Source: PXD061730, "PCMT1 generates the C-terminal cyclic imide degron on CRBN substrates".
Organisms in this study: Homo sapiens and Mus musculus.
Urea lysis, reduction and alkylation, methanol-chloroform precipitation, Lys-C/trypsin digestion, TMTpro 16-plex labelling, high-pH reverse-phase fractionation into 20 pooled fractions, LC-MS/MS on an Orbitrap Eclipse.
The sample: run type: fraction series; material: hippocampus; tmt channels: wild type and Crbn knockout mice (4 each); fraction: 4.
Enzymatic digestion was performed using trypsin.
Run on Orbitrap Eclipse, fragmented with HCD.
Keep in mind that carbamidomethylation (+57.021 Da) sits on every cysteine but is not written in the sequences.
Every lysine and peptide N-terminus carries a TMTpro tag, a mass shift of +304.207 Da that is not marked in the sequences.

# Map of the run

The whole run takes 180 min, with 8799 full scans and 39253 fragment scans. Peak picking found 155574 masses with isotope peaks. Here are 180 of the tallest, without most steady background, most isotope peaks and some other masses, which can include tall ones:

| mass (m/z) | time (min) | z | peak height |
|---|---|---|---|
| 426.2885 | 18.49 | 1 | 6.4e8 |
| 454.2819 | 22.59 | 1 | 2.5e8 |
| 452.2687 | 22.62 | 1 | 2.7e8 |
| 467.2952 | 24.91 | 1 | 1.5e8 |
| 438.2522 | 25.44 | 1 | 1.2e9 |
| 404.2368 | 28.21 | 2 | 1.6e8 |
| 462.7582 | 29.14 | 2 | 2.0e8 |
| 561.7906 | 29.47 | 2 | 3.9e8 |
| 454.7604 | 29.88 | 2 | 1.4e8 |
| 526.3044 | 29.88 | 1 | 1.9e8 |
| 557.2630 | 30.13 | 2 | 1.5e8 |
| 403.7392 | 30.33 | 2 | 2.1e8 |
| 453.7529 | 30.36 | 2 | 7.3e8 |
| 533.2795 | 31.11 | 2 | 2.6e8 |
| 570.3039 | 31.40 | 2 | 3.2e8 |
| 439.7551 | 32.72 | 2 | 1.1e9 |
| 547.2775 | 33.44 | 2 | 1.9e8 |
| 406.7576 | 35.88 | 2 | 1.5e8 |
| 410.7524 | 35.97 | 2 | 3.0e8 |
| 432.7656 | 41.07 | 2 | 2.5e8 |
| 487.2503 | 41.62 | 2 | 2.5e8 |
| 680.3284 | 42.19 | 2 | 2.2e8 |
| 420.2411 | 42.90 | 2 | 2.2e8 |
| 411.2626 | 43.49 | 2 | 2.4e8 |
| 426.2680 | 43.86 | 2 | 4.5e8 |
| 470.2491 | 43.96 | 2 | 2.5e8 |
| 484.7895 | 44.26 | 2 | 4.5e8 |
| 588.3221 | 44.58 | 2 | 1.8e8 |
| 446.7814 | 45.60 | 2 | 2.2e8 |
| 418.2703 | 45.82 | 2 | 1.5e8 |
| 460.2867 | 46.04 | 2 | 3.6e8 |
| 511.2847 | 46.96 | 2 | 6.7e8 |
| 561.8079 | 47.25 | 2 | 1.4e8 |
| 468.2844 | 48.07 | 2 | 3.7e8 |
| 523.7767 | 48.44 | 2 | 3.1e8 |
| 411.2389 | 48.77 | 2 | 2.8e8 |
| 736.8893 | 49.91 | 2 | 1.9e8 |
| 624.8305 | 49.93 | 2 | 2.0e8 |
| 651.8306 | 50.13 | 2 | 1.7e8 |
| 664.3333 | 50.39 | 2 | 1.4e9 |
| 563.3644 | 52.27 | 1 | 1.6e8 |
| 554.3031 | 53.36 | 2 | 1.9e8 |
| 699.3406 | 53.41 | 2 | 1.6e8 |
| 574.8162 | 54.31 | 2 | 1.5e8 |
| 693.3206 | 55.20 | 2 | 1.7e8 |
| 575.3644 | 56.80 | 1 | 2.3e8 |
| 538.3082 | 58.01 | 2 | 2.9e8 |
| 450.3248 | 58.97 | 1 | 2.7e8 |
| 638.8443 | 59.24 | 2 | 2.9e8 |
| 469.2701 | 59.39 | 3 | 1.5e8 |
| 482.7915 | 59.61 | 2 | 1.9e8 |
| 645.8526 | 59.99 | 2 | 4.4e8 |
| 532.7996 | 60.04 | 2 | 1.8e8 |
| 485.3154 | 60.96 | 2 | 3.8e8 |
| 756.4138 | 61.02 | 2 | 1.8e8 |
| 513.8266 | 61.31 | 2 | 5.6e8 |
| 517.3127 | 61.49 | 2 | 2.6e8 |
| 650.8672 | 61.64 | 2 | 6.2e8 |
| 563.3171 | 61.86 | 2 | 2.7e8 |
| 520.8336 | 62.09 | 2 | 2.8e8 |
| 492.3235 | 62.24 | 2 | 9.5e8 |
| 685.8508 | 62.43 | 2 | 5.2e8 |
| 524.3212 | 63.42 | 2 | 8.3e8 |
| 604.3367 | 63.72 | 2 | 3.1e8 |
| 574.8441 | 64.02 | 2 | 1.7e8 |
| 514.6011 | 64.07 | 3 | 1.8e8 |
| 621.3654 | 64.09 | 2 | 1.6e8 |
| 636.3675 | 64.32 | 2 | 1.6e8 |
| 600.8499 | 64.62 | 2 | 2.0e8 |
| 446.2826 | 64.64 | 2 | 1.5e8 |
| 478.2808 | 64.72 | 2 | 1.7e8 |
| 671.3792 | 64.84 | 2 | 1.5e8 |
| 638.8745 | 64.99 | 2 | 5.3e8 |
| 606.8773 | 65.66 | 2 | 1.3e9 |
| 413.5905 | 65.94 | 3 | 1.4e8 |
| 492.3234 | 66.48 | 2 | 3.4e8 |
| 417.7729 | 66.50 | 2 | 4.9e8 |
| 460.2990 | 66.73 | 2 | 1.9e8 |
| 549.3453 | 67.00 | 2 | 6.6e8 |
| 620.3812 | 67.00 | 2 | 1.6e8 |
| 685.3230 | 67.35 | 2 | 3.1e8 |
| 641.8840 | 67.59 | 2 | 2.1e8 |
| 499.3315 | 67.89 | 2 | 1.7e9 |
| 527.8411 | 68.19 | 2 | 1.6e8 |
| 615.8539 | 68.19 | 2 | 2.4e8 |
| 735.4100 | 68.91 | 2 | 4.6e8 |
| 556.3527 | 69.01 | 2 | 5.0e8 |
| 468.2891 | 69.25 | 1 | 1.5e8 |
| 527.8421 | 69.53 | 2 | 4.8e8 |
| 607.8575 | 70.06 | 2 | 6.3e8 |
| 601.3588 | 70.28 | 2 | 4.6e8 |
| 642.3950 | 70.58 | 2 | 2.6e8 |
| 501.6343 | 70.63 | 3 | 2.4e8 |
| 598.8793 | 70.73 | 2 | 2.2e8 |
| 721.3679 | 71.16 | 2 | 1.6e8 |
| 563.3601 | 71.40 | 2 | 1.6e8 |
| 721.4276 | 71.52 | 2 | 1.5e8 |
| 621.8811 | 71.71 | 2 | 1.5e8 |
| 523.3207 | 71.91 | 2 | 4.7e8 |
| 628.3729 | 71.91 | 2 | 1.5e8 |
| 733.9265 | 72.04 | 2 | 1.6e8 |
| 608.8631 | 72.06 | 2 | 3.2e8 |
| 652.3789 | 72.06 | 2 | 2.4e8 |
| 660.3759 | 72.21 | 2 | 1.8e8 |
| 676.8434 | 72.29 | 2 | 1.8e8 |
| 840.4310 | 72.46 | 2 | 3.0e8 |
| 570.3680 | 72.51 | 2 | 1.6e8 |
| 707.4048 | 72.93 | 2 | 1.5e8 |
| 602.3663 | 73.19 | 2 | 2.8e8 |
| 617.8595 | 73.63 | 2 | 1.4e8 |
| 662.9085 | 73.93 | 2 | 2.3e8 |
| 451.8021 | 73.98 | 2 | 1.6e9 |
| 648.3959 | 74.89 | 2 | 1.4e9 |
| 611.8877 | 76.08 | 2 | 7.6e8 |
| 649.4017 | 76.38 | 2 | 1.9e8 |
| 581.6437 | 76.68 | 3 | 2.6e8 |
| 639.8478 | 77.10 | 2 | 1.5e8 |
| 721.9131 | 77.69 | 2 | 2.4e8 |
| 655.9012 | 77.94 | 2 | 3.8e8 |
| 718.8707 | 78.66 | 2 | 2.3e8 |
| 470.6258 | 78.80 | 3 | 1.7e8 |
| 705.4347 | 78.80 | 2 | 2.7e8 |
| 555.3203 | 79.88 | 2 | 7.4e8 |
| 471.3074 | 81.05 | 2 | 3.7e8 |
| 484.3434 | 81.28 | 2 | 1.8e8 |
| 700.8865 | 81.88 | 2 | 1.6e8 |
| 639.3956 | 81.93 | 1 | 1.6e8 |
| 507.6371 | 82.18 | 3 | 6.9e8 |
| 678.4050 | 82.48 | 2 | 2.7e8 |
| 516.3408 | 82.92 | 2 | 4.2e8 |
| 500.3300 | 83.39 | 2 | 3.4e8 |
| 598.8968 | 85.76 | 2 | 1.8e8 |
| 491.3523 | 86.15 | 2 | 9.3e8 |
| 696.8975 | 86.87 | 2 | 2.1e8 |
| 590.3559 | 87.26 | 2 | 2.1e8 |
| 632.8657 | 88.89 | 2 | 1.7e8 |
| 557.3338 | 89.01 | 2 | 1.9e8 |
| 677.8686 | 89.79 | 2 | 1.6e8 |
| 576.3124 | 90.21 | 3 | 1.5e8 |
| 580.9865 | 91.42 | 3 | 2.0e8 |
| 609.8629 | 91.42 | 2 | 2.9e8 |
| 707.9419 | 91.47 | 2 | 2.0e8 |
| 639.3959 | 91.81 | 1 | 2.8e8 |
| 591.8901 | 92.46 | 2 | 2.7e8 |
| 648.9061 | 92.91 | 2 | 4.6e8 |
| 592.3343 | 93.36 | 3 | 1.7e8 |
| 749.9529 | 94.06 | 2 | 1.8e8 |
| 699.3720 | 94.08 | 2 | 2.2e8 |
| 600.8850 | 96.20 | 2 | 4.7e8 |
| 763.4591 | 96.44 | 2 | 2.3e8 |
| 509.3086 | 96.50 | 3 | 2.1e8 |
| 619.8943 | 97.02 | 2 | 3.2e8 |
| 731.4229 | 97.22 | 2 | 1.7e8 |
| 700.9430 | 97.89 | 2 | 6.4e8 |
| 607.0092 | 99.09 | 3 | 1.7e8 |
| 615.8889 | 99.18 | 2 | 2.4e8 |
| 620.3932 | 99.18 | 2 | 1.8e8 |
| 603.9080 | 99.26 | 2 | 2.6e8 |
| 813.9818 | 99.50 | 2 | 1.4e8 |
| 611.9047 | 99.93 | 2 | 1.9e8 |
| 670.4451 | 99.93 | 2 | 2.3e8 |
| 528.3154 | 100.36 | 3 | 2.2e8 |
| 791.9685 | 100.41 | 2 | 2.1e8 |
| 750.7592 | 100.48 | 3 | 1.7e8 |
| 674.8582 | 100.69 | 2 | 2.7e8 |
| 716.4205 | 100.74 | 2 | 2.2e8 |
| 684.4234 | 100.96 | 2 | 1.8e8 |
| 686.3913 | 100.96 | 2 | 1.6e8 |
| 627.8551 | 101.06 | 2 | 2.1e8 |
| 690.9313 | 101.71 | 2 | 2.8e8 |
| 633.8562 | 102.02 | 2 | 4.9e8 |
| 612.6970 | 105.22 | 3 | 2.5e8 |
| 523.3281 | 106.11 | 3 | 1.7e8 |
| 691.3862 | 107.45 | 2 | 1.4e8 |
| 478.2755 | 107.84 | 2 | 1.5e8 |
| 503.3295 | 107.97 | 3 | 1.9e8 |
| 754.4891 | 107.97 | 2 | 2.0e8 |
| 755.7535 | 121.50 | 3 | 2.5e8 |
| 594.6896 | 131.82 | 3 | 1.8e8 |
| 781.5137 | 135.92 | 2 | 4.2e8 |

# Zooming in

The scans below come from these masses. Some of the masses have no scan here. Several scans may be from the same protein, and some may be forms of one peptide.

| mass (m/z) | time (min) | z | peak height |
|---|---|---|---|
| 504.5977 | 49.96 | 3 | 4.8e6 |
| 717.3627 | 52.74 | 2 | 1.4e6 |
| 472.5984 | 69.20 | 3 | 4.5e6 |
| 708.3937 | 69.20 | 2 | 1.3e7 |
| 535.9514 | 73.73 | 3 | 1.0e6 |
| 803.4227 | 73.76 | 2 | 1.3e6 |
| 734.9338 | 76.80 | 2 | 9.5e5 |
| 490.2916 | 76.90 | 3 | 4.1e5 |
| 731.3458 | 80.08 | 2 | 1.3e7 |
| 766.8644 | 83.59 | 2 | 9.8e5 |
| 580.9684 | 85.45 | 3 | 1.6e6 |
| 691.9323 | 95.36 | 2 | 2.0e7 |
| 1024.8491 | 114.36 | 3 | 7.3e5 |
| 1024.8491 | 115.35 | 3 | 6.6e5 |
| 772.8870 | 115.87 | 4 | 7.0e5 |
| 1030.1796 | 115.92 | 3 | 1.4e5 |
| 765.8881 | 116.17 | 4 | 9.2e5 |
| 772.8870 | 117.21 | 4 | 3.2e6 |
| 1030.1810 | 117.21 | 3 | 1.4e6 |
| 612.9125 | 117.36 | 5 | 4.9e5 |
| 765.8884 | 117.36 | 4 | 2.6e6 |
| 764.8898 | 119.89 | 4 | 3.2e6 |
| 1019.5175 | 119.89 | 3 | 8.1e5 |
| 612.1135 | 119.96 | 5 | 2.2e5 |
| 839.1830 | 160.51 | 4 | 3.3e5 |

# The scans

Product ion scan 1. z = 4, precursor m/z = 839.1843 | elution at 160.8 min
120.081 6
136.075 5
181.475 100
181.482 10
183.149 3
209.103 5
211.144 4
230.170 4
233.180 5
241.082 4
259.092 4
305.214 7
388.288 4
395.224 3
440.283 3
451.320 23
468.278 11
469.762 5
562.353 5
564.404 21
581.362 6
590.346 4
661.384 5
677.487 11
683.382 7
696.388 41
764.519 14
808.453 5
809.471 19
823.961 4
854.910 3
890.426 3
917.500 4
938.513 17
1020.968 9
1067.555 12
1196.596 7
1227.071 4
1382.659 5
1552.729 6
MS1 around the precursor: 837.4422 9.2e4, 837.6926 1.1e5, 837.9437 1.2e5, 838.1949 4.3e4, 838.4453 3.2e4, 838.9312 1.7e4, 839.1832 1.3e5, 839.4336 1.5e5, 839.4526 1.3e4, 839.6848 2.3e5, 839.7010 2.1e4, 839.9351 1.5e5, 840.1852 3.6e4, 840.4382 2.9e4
ID: YLDLEEEADSTHAFDLGQNHSIIK, 0.99
Peak labels:
120.081 6 F immonium
136.075 5 Y immonium
181.475 100 n/a
181.482 10 n/a
183.149 3 n/a
209.103 5 int HA
211.144 4 n/a
230.170 4 n/a
233.180 5 n/a
241.082 4 int EE-H2O
259.092 4 int EE
305.214 7 cleaved tag
388.288 4 n/a
395.224 3 n/a
440.283 3 a1
451.320 23 y1
468.278 11 b1
469.762 5 n/a
562.353 5 n/a
564.404 21 y2
581.362 6 b2
590.346 4 n/a
661.384 5 n/a
677.487 11 y3
683.382 7 n/a
696.388 41 b3
764.519 14 y4
808.453 5 n/a
809.471 19 b4
823.961 4 y12^2
854.910 3 n/a
890.426 3 n/a
917.500 4 n/a
938.513 17 b5
1020.968 9 b15^2
1067.555 12 b6
1196.596 7 b7
1227.071 4 b19^2
1382.659 5 b9
1552.729 6 b11-H2O

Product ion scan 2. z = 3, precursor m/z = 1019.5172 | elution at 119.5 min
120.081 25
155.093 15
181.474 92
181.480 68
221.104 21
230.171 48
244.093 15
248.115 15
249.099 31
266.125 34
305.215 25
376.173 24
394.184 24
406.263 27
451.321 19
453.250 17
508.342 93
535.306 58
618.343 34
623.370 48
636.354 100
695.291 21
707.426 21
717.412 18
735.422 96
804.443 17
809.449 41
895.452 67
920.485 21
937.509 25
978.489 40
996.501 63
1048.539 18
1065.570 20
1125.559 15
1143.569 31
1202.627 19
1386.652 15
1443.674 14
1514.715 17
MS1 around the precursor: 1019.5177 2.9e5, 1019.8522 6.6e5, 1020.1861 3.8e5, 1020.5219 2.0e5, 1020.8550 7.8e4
ID: TETVCTFQDGALVQHQQWDGK, 0.99
Peak labels:
120.081 25 F immonium
155.093 15 n/a
181.474 92 n/a
181.480 68 n/a
221.104 21 n/a
230.171 48 n/a
244.093 15 int QD
248.115 15 n/a
249.099 31 n/a
266.125 34 int QH
305.215 25 cleaved tag
376.173 24 n/a
394.184 24 int QHQ
406.263 27 b1
451.321 19 y1
453.250 17 n/a
508.342 93 y2
535.306 58 b2
618.343 34 b3-H2O
623.370 48 y3
636.354 100 b3
695.291 21 n/a
707.426 21 a4
717.412 18 b4-H2O
735.422 96 b4
804.443 17 n/a
809.449 41 y4
895.452 67 b5
920.485 21 y5-NH3
937.509 25 y5
978.489 40 b6-H2O
996.501 63 b6
1048.539 18 y6-NH3
1065.570 20 y6
1125.559 15 b7-H2O
1143.569 31 b7
1202.627 19 y7
1386.652 15 b9
1443.674 14 b10
1514.715 17 b11

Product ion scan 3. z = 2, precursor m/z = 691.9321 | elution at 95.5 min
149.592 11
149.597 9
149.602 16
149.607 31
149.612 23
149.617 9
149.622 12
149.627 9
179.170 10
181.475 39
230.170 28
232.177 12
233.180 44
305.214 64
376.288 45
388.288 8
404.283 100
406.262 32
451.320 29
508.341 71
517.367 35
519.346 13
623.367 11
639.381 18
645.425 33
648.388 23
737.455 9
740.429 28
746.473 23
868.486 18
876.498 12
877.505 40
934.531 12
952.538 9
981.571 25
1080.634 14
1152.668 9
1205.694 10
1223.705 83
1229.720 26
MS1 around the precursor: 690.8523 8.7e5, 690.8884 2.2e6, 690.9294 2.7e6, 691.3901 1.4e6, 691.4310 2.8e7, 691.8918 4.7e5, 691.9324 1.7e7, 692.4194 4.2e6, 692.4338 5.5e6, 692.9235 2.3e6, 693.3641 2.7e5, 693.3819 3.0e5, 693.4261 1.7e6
ID: unknown

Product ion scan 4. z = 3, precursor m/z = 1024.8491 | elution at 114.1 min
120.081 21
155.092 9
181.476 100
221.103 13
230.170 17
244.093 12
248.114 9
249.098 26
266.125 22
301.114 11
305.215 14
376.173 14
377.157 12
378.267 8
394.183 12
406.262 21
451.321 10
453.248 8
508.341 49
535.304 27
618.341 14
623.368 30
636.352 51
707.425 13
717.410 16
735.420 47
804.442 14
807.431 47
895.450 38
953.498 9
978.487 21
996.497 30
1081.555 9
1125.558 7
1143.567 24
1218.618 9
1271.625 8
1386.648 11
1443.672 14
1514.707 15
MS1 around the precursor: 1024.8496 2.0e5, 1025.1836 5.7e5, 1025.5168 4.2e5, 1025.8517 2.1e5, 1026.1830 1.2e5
Compared with scan 2, this peptide measures about 16.00 Da heavier. Recurring here: scan 2's b6, b7, b9, b10, b11, y1, y2 and y3. Shifted by that mass: that scan's y5 to 953.498, y6 to 1081.555, y7 to 1218.618.
ID: TETVCTFQDGALVQHQQW[Oxidation]DGK, 0.75 / other, 0.25
Peak labels:
120.081 21 F immonium
155.092 9 n/a
181.476 100 n/a
221.103 13 n/a
230.170 17 n/a
244.093 12 int QD
248.114 9 n/a
249.098 26 n/a
266.125 22 int QH
301.114 11 int QDG
305.215 14 cleaved tag
376.173 14 n/a
377.157 12 n/a
378.267 8 a1
394.183 12 int QHQ
406.262 21 b1
451.321 10 y1
453.248 8 n/a
508.341 49 y2
535.304 27 b2
618.341 14 b3-H2O
623.368 30 y3
636.352 51 b3
707.425 13 a4
717.410 16 b4-H2O
735.420 47 b4
804.442 14 n/a
807.431 47 y4-H2O
895.450 38 b5
953.498 9 y5
978.487 21 b6-H2O
996.497 30 b6
1081.555 9 y6
1125.558 7 b7-H2O
1143.567 24 b7
1218.618 9 y7
1271.625 8 b8
1386.648 11 b9
1443.672 14 b10
1514.707 15 b11

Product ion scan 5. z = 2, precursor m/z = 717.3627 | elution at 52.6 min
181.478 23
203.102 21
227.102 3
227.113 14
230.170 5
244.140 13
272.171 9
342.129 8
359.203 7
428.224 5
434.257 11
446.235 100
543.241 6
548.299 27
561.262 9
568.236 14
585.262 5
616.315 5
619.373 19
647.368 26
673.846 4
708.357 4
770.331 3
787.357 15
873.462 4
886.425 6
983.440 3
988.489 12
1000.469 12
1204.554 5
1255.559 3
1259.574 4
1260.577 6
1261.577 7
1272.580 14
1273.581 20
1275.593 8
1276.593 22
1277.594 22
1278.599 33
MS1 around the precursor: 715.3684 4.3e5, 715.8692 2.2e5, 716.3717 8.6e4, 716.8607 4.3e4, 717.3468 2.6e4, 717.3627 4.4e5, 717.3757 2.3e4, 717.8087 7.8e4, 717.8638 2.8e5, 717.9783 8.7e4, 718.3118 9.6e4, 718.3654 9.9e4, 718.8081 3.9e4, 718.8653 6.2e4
ID: ENVPEDSRPS, 0.99
Peak labels:
181.478 23 n/a
203.102 21 y2
227.102 3 int PE
227.113 14 n/a
230.170 5 n/a
244.140 13 int SR
272.171 9 n/a
342.129 8 int PED
359.203 7 y3
428.224 5 y4-H2O
434.257 11 b1
446.235 100 y4
543.241 6 n/a
548.299 27 b2
561.262 9 y5
568.236 14 n/a
585.262 5 int PEDSR
616.315 5 b8^2
619.373 19 a3
647.368 26 b3
673.846 4 n/a
708.357 4 p-H2O^2
770.331 3 y7-NH3
787.357 15 y7
873.462 4 b5
886.425 6 y8
983.440 3 y9-NH3
988.489 12 b6
1000.469 12 y9
1204.554 5 n/a
1255.559 3 n/a
1259.574 4 n/a
1260.577 6 n/a
1261.577 7 n/a
1272.580 14 n/a
1273.581 20 n/a
1275.593 8 n/a
1276.593 22 n/a
1277.594 22 n/a
1278.599 33 n/a

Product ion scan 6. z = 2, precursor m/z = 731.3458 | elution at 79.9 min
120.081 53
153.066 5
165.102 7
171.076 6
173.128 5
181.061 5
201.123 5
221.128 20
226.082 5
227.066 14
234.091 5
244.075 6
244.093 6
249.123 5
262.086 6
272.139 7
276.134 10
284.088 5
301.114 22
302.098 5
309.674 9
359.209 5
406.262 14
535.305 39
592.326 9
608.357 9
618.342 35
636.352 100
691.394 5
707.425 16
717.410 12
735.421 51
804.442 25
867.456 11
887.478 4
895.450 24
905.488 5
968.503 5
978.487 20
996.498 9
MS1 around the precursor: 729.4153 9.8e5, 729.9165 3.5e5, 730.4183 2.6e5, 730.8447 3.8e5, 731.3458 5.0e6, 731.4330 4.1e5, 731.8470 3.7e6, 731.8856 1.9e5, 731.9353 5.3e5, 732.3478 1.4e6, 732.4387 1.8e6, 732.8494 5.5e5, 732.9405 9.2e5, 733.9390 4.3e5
Compared with scan 2, this peptide measures about 1594.85 Da lighter. Shared peaks include scan 2's b1, b2, b3, b4, b5 and b6.
ID: TETVCTFQDG, 0.99
Peak labels:
120.081 53 F immonium
153.066 5 n/a
165.102 7 n/a
171.076 6 n/a
173.128 5 int TV-CO
181.061 5 n/a
201.123 5 int TV
221.128 20 int TF-CO
226.082 5 n/a
227.066 14 n/a
234.091 5 int CT-CO
244.075 6 int CT-H2O
244.093 6 int QD
249.123 5 int TF
262.086 6 int CT
272.139 7 n/a
276.134 10 int FQ
284.088 5 n/a
301.114 22 y3-H2O
302.098 5 y3-NH3
309.674 9 n/a
359.209 5 n/a
406.262 14 b1
535.305 39 b2
592.326 9 n/a
608.357 9 a3
618.342 35 b3-H2O
636.352 100 b3
691.394 5 n/a
707.425 16 a4
717.410 12 b4-H2O
735.421 51 b4
804.442 25 n/a
867.456 11 a5
887.478 4 n/a
895.450 24 b5
905.488 5 n/a
968.503 5 a6
978.487 20 b6-H2O
996.498 9 b6

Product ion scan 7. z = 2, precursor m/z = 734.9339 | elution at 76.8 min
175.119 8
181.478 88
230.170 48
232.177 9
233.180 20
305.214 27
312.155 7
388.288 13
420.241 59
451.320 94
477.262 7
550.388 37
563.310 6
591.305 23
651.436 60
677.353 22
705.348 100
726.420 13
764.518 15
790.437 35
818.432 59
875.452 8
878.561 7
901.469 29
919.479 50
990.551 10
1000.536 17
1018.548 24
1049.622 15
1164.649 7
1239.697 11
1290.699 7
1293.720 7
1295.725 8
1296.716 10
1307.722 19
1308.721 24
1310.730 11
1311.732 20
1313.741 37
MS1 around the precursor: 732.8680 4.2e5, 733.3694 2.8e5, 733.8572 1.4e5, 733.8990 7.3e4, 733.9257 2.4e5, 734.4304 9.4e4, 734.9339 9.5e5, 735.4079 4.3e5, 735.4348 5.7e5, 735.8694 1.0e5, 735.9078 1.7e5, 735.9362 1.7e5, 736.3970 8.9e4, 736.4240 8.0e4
ID: DGNNITVK, 0.99
Peak labels:
175.119 8 n/a
181.478 88 n/a
230.170 48 n/a
232.177 9 n/a
233.180 20 n/a
305.214 27 cleaved tag
312.155 7 n/a
388.288 13 n/a
420.241 59 b1
451.320 94 y1
477.262 7 b2
550.388 37 y2
563.310 6 a3
591.305 23 b3
651.436 60 y3
677.353 22 a4
705.348 100 b4
726.420 13 p-NH3^2
764.518 15 y4
790.437 35 a5
818.432 59 b5
875.452 8 n/a
878.561 7 y5
901.469 29 b6-H2O
919.479 50 b6
990.551 10 a7
1000.536 17 b7-H2O
1018.548 24 b7
1049.622 15 y7
1164.649 7 n/a
1239.697 11 n/a
1290.699 7 n/a
1293.720 7 n/a
1295.725 8 n/a
1296.716 10 n/a
1307.722 19 n/a
1308.721 24 n/a
1310.730 11 n/a
1311.732 20 n/a
1313.741 37 n/a

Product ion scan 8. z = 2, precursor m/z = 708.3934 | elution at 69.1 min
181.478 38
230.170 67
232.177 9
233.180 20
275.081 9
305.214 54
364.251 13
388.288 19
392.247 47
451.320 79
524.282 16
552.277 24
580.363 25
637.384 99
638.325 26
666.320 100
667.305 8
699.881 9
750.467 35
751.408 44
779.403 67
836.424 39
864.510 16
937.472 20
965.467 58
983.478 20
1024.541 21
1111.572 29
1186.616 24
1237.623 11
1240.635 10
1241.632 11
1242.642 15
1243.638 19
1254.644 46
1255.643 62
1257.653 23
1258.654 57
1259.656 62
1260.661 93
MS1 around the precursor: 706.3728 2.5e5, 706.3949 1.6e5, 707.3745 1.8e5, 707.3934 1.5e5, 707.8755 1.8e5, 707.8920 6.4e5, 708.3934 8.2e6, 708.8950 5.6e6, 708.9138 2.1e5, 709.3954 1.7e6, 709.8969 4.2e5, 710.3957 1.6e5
ID: SCNLGEK, 0.99
Peak labels:
181.478 38 n/a
230.170 67 n/a
232.177 9 n/a
233.180 20 n/a
275.081 9 int CN
305.214 54 cleaved tag
364.251 13 a1
388.288 19 n/a
392.247 47 b1
451.320 79 y1
524.282 16 a2
552.277 24 b2
580.363 25 y2
637.384 99 y3
638.325 26 a3
666.320 100 b3
667.305 8 n/a
699.881 9 p-NH3^2
750.467 35 y4
751.408 44 a4
779.403 67 b4
836.424 39 b5
864.510 16 y5
937.472 20 a6
965.467 58 b6
983.478 20 n/a
1024.541 21 y6
1111.572 29 n/a
1186.616 24 n/a
1237.623 11 n/a
1240.635 10 n/a
1241.632 11 n/a
1242.642 15 n/a
1243.638 19 n/a
1254.644 46 n/a
1255.643 62 n/a
1257.653 23 n/a
1258.654 57 n/a
1259.656 62 n/a
1260.661 93 n/a

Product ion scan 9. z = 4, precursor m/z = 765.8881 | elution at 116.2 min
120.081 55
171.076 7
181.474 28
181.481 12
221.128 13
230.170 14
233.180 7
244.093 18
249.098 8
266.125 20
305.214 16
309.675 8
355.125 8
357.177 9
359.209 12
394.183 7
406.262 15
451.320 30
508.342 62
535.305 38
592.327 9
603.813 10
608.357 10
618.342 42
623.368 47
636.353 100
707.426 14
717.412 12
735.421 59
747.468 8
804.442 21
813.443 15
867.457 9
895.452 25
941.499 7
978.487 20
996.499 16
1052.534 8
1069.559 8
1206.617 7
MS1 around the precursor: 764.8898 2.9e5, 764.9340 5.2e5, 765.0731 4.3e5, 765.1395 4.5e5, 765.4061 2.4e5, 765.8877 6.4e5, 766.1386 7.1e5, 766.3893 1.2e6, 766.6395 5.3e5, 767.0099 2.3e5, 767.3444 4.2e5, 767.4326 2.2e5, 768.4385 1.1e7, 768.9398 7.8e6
Against scan 2, this peptide measures about 3.99 Da heavier. The peaks in common include scan 2's b2, b3, b4, b5, b6, y1, y2 and y3. Moved by the same mass: scan 2's y4 to 813.443, y5 to 941.499, y6 to 1069.559, y7 to 1206.617.
ID: TETVCTFQDGALVQHQQW[Trp->Kynurenin]DGK, 0.90
Peak labels:
120.081 55 F immonium
171.076 7 n/a
181.474 28 n/a
181.481 12 n/a
221.128 13 n/a
230.170 14 n/a
233.180 7 n/a
244.093 18 int QD
249.098 8 n/a
266.125 20 int QH
305.214 16 cleaved tag
309.675 8 n/a
355.125 8 n/a
357.177 9 int DGAL
359.209 12 n/a
394.183 7 int QHQ
406.262 15 b1
451.320 30 y1
508.342 62 y2
535.305 38 b2
592.327 9 n/a
603.813 10 y7^2
608.357 10 a3
618.342 42 b3-H2O
623.368 47 y3
636.353 100 b3
707.426 14 a4
717.412 12 b4-H2O
735.421 59 b4
747.468 8 n/a
804.442 21 n/a
813.443 15 y4
867.457 9 a5
895.452 25 b5
941.499 7 y5
978.487 20 b6-H2O
996.499 16 b6
1052.534 8 y6-NH3
1069.559 8 y6
1206.617 7 y7

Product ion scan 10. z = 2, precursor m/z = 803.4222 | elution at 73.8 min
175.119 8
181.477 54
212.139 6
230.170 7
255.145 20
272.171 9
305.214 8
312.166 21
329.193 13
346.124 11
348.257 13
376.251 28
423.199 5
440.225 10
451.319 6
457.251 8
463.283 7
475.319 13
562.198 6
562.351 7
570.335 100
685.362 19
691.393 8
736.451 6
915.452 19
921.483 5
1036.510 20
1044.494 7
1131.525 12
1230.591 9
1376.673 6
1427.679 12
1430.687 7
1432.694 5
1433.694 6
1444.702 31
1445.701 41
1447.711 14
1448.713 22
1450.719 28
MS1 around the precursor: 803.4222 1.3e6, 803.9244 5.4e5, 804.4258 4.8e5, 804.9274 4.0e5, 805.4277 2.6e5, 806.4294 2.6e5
ID: AVSETEDLQGPR, 0.99
Peak labels:
175.119 8 y1
181.477 54 n/a
212.139 6 n/a
230.170 7 n/a
255.145 20 y2-NH3
272.171 9 y2
305.214 8 cleaved tag
312.166 21 y3-NH3
329.193 13 y3
346.124 11 int TED
348.257 13 a1
376.251 28 b1
423.199 5 n/a
440.225 10 y4-NH3
451.319 6 n/a
457.251 8 y4
463.283 7 n/a
475.319 13 b2
562.198 6 n/a
562.351 7 b3
570.335 100 y5
685.362 19 y6
691.393 8 b4
736.451 6 n/a
915.452 19 y8
921.483 5 b6
1036.510 20 b7
1044.494 7 y9
1131.525 12 y10
1230.591 9 y11
1376.673 6 n/a
1427.679 12 n/a
1430.687 7 n/a
1432.694 5 n/a
1433.694 6 n/a
1444.702 31 n/a
1445.701 41 n/a
1447.711 14 n/a
1448.713 22 n/a
1450.719 28 n/a

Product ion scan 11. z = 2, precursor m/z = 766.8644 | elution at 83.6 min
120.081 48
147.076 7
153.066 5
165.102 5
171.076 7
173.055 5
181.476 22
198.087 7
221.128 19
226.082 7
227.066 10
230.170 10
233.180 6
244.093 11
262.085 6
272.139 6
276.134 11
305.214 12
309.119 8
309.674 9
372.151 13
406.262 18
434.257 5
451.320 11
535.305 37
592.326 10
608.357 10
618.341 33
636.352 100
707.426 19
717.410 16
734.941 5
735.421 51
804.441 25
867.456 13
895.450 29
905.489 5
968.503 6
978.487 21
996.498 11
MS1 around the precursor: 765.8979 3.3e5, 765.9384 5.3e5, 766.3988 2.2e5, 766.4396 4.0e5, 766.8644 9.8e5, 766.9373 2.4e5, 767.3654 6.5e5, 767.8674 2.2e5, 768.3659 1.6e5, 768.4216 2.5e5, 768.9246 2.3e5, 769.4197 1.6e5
Against scan 6, this peptide measures about 71.04 Da heavier. The peaks in common include scan 6's b1, b2, b3, b4, b5 and b6.
ID: TETVCTFQDGA, 0.99
Peak labels:
120.081 48 F immonium
147.076 7 y2
153.066 5 n/a
165.102 5 n/a
171.076 7 n/a
173.055 5 int DG
181.476 22 n/a
198.087 7 n/a
221.128 19 n/a
226.082 7 n/a
227.066 10 n/a
230.170 10 n/a
233.180 6 n/a
244.093 11 y3-H2O
262.085 6 int CT
272.139 6 n/a
276.134 11 int FQ
305.214 12 cleaved tag
309.119 8 n/a
309.674 9 n/a
372.151 13 y4-H2O
406.262 18 b1
434.257 5 n/a
451.320 11 n/a
535.305 37 b2
592.326 10 n/a
608.357 10 a3
618.341 33 b3-H2O
636.352 100 b3
707.426 19 a4
717.410 16 b4-H2O
734.941 5 n/a
735.421 51 b4
804.441 25 n/a
867.456 13 a5
895.450 29 b5
905.489 5 n/a
968.503 6 a6
978.487 21 b6-H2O
996.498 11 b6

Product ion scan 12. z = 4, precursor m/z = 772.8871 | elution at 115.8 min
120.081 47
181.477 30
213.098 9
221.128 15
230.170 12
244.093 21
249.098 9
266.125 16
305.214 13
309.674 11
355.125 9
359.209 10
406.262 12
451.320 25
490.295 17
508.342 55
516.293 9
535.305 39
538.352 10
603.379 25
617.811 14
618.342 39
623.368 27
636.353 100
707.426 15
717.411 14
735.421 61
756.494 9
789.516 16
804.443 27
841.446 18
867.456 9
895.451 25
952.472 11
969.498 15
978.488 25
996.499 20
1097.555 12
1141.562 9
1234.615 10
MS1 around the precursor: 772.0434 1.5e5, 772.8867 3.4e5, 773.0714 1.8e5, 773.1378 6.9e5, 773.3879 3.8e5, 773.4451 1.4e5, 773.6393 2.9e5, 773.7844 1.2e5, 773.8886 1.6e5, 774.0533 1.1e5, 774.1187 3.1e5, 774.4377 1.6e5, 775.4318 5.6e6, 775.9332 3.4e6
Compared with scan 2, this peptide measures about 31.99 Da heavier. Shared peaks include that scan's b2, b3, b4, b5, b6, y1, y2 and y3. Shifted by that mass: that scan's y4 to 841.446, y5 to 969.498, y6 to 1097.555, y7 to 1234.615.
ID: TETVCTFQDGALVQHQQW[Dioxidation]DGK, 0.90
Peak labels:
120.081 47 F immonium
181.477 30 n/a
213.098 9 n/a
221.128 15 n/a
230.170 12 n/a
244.093 21 int QD
249.098 9 n/a
266.125 16 int QH
305.214 13 cleaved tag
309.674 11 n/a
355.125 9 n/a
359.209 10 n/a
406.262 12 b1
451.320 25 y1
490.295 17 n/a
508.342 55 y2
516.293 9 n/a
535.305 39 b2
538.352 10 n/a
603.379 25 n/a
617.811 14 y7^2
618.342 39 b3-H2O
623.368 27 y3
636.353 100 b3
707.426 15 a4
717.411 14 b4-H2O
735.421 61 b4
756.494 9 n/a
789.516 16 n/a
804.443 27 n/a
841.446 18 y4
867.456 9 a5
895.451 25 b5
952.472 11 y5-NH3
969.498 15 y5
978.488 25 b6-H2O
996.499 20 b6
1097.555 12 y6
1141.562 9 n/a
1234.615 10 y7

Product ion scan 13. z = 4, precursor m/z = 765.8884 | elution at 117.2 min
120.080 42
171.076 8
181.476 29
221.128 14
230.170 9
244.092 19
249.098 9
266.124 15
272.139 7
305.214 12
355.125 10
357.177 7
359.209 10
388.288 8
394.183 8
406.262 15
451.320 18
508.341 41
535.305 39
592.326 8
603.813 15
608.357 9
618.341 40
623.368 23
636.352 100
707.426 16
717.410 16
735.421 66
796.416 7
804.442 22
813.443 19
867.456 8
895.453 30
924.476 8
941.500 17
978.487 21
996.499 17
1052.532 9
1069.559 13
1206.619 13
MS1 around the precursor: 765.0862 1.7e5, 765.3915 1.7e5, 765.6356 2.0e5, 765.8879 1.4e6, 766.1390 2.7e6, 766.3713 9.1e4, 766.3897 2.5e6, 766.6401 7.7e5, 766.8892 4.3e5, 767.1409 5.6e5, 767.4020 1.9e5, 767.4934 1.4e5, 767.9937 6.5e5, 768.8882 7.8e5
Same precursor as scan 9. Recurring here: scan 9's y1, y2, y3, y4, y5, y6, y7 and y7^2.
ID: TETVCTFQDGALVQHQQW[Trp->Kynurenin]DGK, 0.90
Peak labels:
120.080 42 F immonium
171.076 8 n/a
181.476 29 n/a
221.128 14 n/a
230.170 9 n/a
244.092 19 int QD
249.098 9 n/a
266.124 15 int QH
272.139 7 n/a
305.214 12 cleaved tag
355.125 10 n/a
357.177 7 int DGAL
359.209 10 n/a
388.288 8 n/a
394.183 8 int QHQ
406.262 15 b1
451.320 18 y1
508.341 41 y2
535.305 39 b2
592.326 8 n/a
603.813 15 y7^2
608.357 9 a3
618.341 40 b3-H2O
623.368 23 y3
636.352 100 b3
707.426 16 a4
717.410 16 b4-H2O
735.421 66 b4
796.416 7 y4-NH3
804.442 22 n/a
813.443 19 y4
867.456 8 a5
895.453 30 b5
924.476 8 y5-NH3
941.500 17 y5
978.487 21 b6-H2O
996.499 17 b6
1052.532 9 y6-NH3
1069.559 13 y6
1206.619 13 y7

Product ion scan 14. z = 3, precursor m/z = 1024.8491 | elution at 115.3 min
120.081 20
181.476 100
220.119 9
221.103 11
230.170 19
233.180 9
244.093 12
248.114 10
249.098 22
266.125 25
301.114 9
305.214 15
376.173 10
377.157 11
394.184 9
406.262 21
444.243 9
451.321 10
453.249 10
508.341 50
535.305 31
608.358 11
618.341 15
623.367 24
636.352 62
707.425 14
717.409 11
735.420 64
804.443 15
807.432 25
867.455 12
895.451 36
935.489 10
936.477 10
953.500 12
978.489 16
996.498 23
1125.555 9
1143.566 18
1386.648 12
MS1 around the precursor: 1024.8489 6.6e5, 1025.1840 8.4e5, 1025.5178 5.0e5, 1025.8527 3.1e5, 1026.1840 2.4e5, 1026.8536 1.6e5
Against scan 2, the neutral mass is about 16.00 Da heavier. Shared peaks include scan 2's b4, b5, b6, b7, b9, y1, y2 and y3. Shifted by that mass: scan 2's y5 to 953.500.
ID: TETVCTFQDGALVQHQQW[Oxidation]DGK, 0.75 / other, 0.25
Peak labels:
120.081 20 F immonium
181.476 100 n/a
220.119 9 n/a
221.103 11 n/a
230.170 19 n/a
233.180 9 n/a
244.093 12 int QD
248.114 10 n/a
249.098 22 n/a
266.125 25 int QH
301.114 9 int QDG
305.214 15 cleaved tag
376.173 10 n/a
377.157 11 n/a
394.184 9 int QHQ
406.262 21 b1
444.243 9 n/a
451.321 10 y1
453.249 10 n/a
508.341 50 y2
535.305 31 b2
608.358 11 a3
618.341 15 b3-H2O
623.367 24 y3
636.352 62 b3
707.425 14 a4
717.409 11 b4-H2O
735.420 64 b4
804.443 15 n/a
807.432 25 y4-H2O
867.455 12 a5
895.451 36 b5
935.489 10 y5-H2O
936.477 10 y5-NH3
953.500 12 y5
978.489 16 b6-H2O
996.498 23 b6
1125.555 9 b7-H2O
1143.566 18 b7
1386.648 12 b9

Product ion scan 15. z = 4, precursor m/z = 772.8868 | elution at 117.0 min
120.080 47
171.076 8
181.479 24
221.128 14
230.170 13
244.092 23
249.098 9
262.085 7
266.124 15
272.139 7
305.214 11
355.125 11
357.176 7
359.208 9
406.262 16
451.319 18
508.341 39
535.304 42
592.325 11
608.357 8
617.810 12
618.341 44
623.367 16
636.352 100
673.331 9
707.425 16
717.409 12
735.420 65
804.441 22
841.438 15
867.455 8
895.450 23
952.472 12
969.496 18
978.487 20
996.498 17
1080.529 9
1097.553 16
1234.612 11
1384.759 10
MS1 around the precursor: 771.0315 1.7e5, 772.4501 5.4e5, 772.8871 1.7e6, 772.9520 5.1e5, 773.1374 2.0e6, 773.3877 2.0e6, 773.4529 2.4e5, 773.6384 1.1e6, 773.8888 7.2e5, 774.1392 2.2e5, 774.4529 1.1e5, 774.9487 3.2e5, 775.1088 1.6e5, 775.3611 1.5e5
The same precursor as scan 12. Recurring here: scan 12's y1, y2, y3, y4, y5, y6, y7 and y7^2.
ID: TETVCTFQDGALVQHQQW[Dioxidation]DGK, 0.90
Peak labels:
120.080 47 F immonium
171.076 8 n/a
181.479 24 n/a
221.128 14 n/a
230.170 13 n/a
244.092 23 int QD
249.098 9 n/a
262.085 7 int CT
266.124 15 int QH
272.139 7 n/a
305.214 11 cleaved tag
355.125 11 n/a
357.176 7 int DGAL
359.208 9 n/a
406.262 16 b1
451.319 18 y1
508.341 39 y2
535.304 42 b2
592.325 11 n/a
608.357 8 a3
617.810 12 y7^2
618.341 44 b3-H2O
623.367 16 y3
636.352 100 b3
673.331 9 y8-NH3^2
707.425 16 a4
717.409 12 b4-H2O
735.420 65 b4
804.441 22 n/a
841.438 15 y4
867.455 8 a5
895.450 23 b5
952.472 12 y5-NH3
969.496 18 y5
978.487 20 b6-H2O
996.498 17 b6
1080.529 9 y6-NH3
1097.553 16 y6
1234.612 11 y7
1384.759 10 n/a

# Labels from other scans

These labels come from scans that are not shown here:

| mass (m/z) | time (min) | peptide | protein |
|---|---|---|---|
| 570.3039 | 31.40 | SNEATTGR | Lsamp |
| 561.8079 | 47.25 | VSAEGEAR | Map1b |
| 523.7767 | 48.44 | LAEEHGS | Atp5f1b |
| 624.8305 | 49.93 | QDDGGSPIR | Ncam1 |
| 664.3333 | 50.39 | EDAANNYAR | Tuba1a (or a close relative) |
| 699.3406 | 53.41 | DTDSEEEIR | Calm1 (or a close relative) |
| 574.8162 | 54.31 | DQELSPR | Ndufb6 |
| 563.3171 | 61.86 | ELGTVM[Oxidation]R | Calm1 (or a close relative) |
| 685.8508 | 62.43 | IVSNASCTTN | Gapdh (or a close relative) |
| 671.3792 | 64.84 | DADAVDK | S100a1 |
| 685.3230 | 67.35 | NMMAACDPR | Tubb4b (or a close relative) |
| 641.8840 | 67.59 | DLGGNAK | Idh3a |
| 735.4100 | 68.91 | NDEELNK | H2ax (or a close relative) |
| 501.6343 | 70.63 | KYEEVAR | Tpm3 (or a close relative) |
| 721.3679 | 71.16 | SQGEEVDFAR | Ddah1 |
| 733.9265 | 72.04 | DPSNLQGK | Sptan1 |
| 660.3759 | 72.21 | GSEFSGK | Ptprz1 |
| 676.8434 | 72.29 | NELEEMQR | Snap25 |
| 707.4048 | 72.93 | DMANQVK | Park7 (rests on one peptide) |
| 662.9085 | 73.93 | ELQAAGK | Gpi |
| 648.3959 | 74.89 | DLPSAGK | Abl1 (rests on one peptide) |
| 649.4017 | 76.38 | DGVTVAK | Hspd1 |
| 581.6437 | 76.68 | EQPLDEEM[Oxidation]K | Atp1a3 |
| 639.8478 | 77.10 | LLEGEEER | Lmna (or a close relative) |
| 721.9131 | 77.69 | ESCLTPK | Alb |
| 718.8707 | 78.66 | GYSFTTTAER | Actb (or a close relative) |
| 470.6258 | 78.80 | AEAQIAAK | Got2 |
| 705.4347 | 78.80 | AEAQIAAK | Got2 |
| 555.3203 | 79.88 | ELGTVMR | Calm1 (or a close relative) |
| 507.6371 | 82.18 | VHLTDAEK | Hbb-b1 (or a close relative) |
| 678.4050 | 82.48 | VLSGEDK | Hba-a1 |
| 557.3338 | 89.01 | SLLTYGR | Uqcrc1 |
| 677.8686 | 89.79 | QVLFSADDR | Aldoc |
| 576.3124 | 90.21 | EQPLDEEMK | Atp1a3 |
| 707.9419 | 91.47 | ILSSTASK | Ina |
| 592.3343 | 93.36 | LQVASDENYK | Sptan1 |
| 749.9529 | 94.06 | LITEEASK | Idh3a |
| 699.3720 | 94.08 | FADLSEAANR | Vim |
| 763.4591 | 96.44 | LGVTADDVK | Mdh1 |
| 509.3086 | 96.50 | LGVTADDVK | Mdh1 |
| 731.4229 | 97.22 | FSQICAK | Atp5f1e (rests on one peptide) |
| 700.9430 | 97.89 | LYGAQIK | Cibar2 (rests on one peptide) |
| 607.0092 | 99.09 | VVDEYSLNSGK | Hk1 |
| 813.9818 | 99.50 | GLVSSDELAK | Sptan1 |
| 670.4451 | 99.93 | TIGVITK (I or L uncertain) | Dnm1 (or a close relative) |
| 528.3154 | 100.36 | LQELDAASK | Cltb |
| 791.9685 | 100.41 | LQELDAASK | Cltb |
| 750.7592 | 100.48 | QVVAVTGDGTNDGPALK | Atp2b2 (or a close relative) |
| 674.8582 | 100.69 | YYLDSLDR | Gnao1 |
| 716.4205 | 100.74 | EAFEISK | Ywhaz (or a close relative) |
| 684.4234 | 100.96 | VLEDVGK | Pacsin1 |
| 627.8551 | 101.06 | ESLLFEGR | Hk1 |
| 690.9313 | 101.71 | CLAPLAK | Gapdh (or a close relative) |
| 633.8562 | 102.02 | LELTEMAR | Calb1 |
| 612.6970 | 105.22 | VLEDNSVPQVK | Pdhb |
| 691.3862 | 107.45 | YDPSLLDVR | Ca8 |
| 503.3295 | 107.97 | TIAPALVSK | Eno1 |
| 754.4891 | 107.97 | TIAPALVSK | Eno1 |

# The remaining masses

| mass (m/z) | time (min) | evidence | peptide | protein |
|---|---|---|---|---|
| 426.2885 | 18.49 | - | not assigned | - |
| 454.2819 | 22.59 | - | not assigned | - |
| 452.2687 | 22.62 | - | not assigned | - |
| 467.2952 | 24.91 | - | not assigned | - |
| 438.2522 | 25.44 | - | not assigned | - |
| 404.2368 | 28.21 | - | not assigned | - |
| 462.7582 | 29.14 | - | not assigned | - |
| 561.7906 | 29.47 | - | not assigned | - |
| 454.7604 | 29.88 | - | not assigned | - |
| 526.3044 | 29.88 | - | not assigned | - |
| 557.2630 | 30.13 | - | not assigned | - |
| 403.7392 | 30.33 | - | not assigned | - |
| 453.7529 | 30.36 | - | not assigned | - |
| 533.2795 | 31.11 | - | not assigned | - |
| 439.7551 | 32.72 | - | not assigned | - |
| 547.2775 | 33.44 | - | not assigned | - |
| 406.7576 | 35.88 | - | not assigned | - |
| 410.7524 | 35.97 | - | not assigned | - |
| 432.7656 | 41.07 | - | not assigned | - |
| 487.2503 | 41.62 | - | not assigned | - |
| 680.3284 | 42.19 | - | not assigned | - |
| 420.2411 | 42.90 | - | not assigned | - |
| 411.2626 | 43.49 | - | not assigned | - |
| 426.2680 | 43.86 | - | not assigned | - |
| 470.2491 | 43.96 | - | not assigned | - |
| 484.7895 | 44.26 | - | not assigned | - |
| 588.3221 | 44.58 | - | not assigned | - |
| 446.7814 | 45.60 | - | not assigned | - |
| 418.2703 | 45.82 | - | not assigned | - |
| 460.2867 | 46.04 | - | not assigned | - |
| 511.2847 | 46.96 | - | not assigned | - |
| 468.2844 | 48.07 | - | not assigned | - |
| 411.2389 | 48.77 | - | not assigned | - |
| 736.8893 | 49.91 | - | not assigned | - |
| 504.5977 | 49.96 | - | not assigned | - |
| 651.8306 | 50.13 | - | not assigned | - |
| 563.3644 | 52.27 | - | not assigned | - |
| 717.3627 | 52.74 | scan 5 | ENVPEDSRPS | Sh3bgrl |
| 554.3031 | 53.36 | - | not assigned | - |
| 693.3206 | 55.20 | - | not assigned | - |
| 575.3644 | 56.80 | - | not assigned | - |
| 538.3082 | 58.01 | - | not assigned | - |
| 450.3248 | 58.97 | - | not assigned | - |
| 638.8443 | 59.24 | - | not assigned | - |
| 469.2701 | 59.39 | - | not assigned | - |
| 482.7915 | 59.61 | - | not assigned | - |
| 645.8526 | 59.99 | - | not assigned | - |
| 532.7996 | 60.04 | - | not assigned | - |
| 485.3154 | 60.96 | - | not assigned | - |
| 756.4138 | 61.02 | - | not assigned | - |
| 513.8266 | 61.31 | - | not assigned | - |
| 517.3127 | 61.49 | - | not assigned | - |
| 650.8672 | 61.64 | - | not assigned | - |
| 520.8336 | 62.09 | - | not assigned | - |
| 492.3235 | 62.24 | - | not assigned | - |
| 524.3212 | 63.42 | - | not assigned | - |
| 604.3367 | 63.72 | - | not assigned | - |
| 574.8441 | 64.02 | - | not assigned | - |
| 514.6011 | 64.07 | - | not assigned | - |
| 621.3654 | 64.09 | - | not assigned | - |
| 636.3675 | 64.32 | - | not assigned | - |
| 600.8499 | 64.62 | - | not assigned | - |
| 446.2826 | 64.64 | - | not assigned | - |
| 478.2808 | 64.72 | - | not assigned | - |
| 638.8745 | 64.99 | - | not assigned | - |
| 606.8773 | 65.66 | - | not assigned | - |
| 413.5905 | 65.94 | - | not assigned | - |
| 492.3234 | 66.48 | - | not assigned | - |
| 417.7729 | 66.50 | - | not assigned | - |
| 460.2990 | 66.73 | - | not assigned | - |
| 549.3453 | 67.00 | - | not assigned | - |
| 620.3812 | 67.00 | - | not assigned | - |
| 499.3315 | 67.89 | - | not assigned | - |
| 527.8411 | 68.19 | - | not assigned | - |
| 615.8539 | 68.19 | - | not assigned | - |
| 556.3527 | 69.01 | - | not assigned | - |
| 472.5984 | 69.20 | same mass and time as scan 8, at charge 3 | SCNLGEK | Fabp5 |
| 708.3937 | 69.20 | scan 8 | SCNLGEK | Fabp5 |
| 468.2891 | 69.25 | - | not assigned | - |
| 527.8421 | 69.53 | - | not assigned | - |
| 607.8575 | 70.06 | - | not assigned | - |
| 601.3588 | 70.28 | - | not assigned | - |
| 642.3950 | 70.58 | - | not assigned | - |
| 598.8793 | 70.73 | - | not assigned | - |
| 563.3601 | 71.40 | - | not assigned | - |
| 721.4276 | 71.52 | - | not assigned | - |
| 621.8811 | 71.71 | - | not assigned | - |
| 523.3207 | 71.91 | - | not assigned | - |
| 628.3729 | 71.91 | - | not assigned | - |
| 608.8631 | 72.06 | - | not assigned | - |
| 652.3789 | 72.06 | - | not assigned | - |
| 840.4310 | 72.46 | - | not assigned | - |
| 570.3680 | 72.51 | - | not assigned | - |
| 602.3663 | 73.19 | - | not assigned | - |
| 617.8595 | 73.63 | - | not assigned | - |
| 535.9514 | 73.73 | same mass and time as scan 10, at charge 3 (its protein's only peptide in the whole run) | AVSETEDLQGPR | Zfand6 (rests on one peptide) |
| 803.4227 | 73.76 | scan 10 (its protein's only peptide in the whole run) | AVSETEDLQGPR | Zfand6 (rests on one peptide) |
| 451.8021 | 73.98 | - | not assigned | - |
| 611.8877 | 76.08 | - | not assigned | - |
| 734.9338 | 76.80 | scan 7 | DGNNITVK | Fabp5 |
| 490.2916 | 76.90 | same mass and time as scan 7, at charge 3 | DGNNITVK | Fabp5 |
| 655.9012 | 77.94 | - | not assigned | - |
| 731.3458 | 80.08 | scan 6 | TETVCTFQDG | Fabp5 |
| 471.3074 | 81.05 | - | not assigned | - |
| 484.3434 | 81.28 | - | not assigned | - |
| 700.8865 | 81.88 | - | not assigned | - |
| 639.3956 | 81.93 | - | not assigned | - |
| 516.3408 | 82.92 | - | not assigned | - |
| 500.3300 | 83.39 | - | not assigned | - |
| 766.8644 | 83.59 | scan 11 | TETVCTFQDGA | Fabp5 |
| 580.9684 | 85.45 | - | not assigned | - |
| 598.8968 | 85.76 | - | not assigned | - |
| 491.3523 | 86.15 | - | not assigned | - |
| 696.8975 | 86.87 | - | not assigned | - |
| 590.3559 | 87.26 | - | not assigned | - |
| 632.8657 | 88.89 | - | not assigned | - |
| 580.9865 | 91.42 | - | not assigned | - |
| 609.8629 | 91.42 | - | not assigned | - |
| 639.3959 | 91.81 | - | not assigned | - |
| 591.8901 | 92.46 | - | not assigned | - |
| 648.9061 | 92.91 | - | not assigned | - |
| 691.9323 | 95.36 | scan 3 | not assigned | - |
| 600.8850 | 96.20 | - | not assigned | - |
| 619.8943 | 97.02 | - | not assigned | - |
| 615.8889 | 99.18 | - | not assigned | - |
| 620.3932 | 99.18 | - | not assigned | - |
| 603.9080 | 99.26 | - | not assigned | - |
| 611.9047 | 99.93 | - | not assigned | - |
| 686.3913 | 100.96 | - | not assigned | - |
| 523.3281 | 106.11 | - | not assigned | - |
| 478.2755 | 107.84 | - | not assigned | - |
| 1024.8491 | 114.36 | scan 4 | TETVCTFQDGALVQHQQW[Oxidation]DGK (uncertain) | Fabp5, if the peptide is right |
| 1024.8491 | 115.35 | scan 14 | TETVCTFQDGALVQHQQW[Oxidation]DGK (uncertain) | Fabp5, if the peptide is right |
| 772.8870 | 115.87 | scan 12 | TETVCTFQDGALVQHQQW[Dioxidation]DGK | Fabp5 |
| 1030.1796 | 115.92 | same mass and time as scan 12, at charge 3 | TETVCTFQDGALVQHQQW[Dioxidation]DGK | Fabp5 |
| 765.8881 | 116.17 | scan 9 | TETVCTFQDGALVQHQQW[Trp->Kynurenin]DGK | Fabp5 |
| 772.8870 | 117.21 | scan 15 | TETVCTFQDGALVQHQQW[Dioxidation]DGK | Fabp5 |
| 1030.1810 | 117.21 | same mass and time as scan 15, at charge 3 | TETVCTFQDGALVQHQQW[Dioxidation]DGK | Fabp5 |
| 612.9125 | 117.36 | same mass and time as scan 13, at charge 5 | TETVCTFQDGALVQHQQW[Trp->Kynurenin]DGK | Fabp5 |
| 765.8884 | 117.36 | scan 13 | TETVCTFQDGALVQHQQW[Trp->Kynurenin]DGK | Fabp5 |
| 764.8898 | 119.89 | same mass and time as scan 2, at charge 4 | TETVCTFQDGALVQHQQWDGK | Fabp5 |
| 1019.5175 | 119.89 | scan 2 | TETVCTFQDGALVQHQQWDGK | Fabp5 |
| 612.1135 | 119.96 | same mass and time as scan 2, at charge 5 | TETVCTFQDGALVQHQQWDGK | Fabp5 |
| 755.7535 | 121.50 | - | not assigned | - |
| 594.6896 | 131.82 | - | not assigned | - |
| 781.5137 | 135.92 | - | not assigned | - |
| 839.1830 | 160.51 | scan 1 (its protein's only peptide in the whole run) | YLDLEEEADSTHAFDLGQNHSIIK | Bag5 (rests on one peptide) |

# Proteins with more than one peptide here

- Scans 2, 6, 7, 8, 9, 11, 12, 13 and 15: 5 peptides of Fatty acid-binding protein 5 (Fabp5, Q05816). These scans cover residues 48-55, 66-72 and 83-103 of its 135 residues. Scans 4 and 14 may belong here too.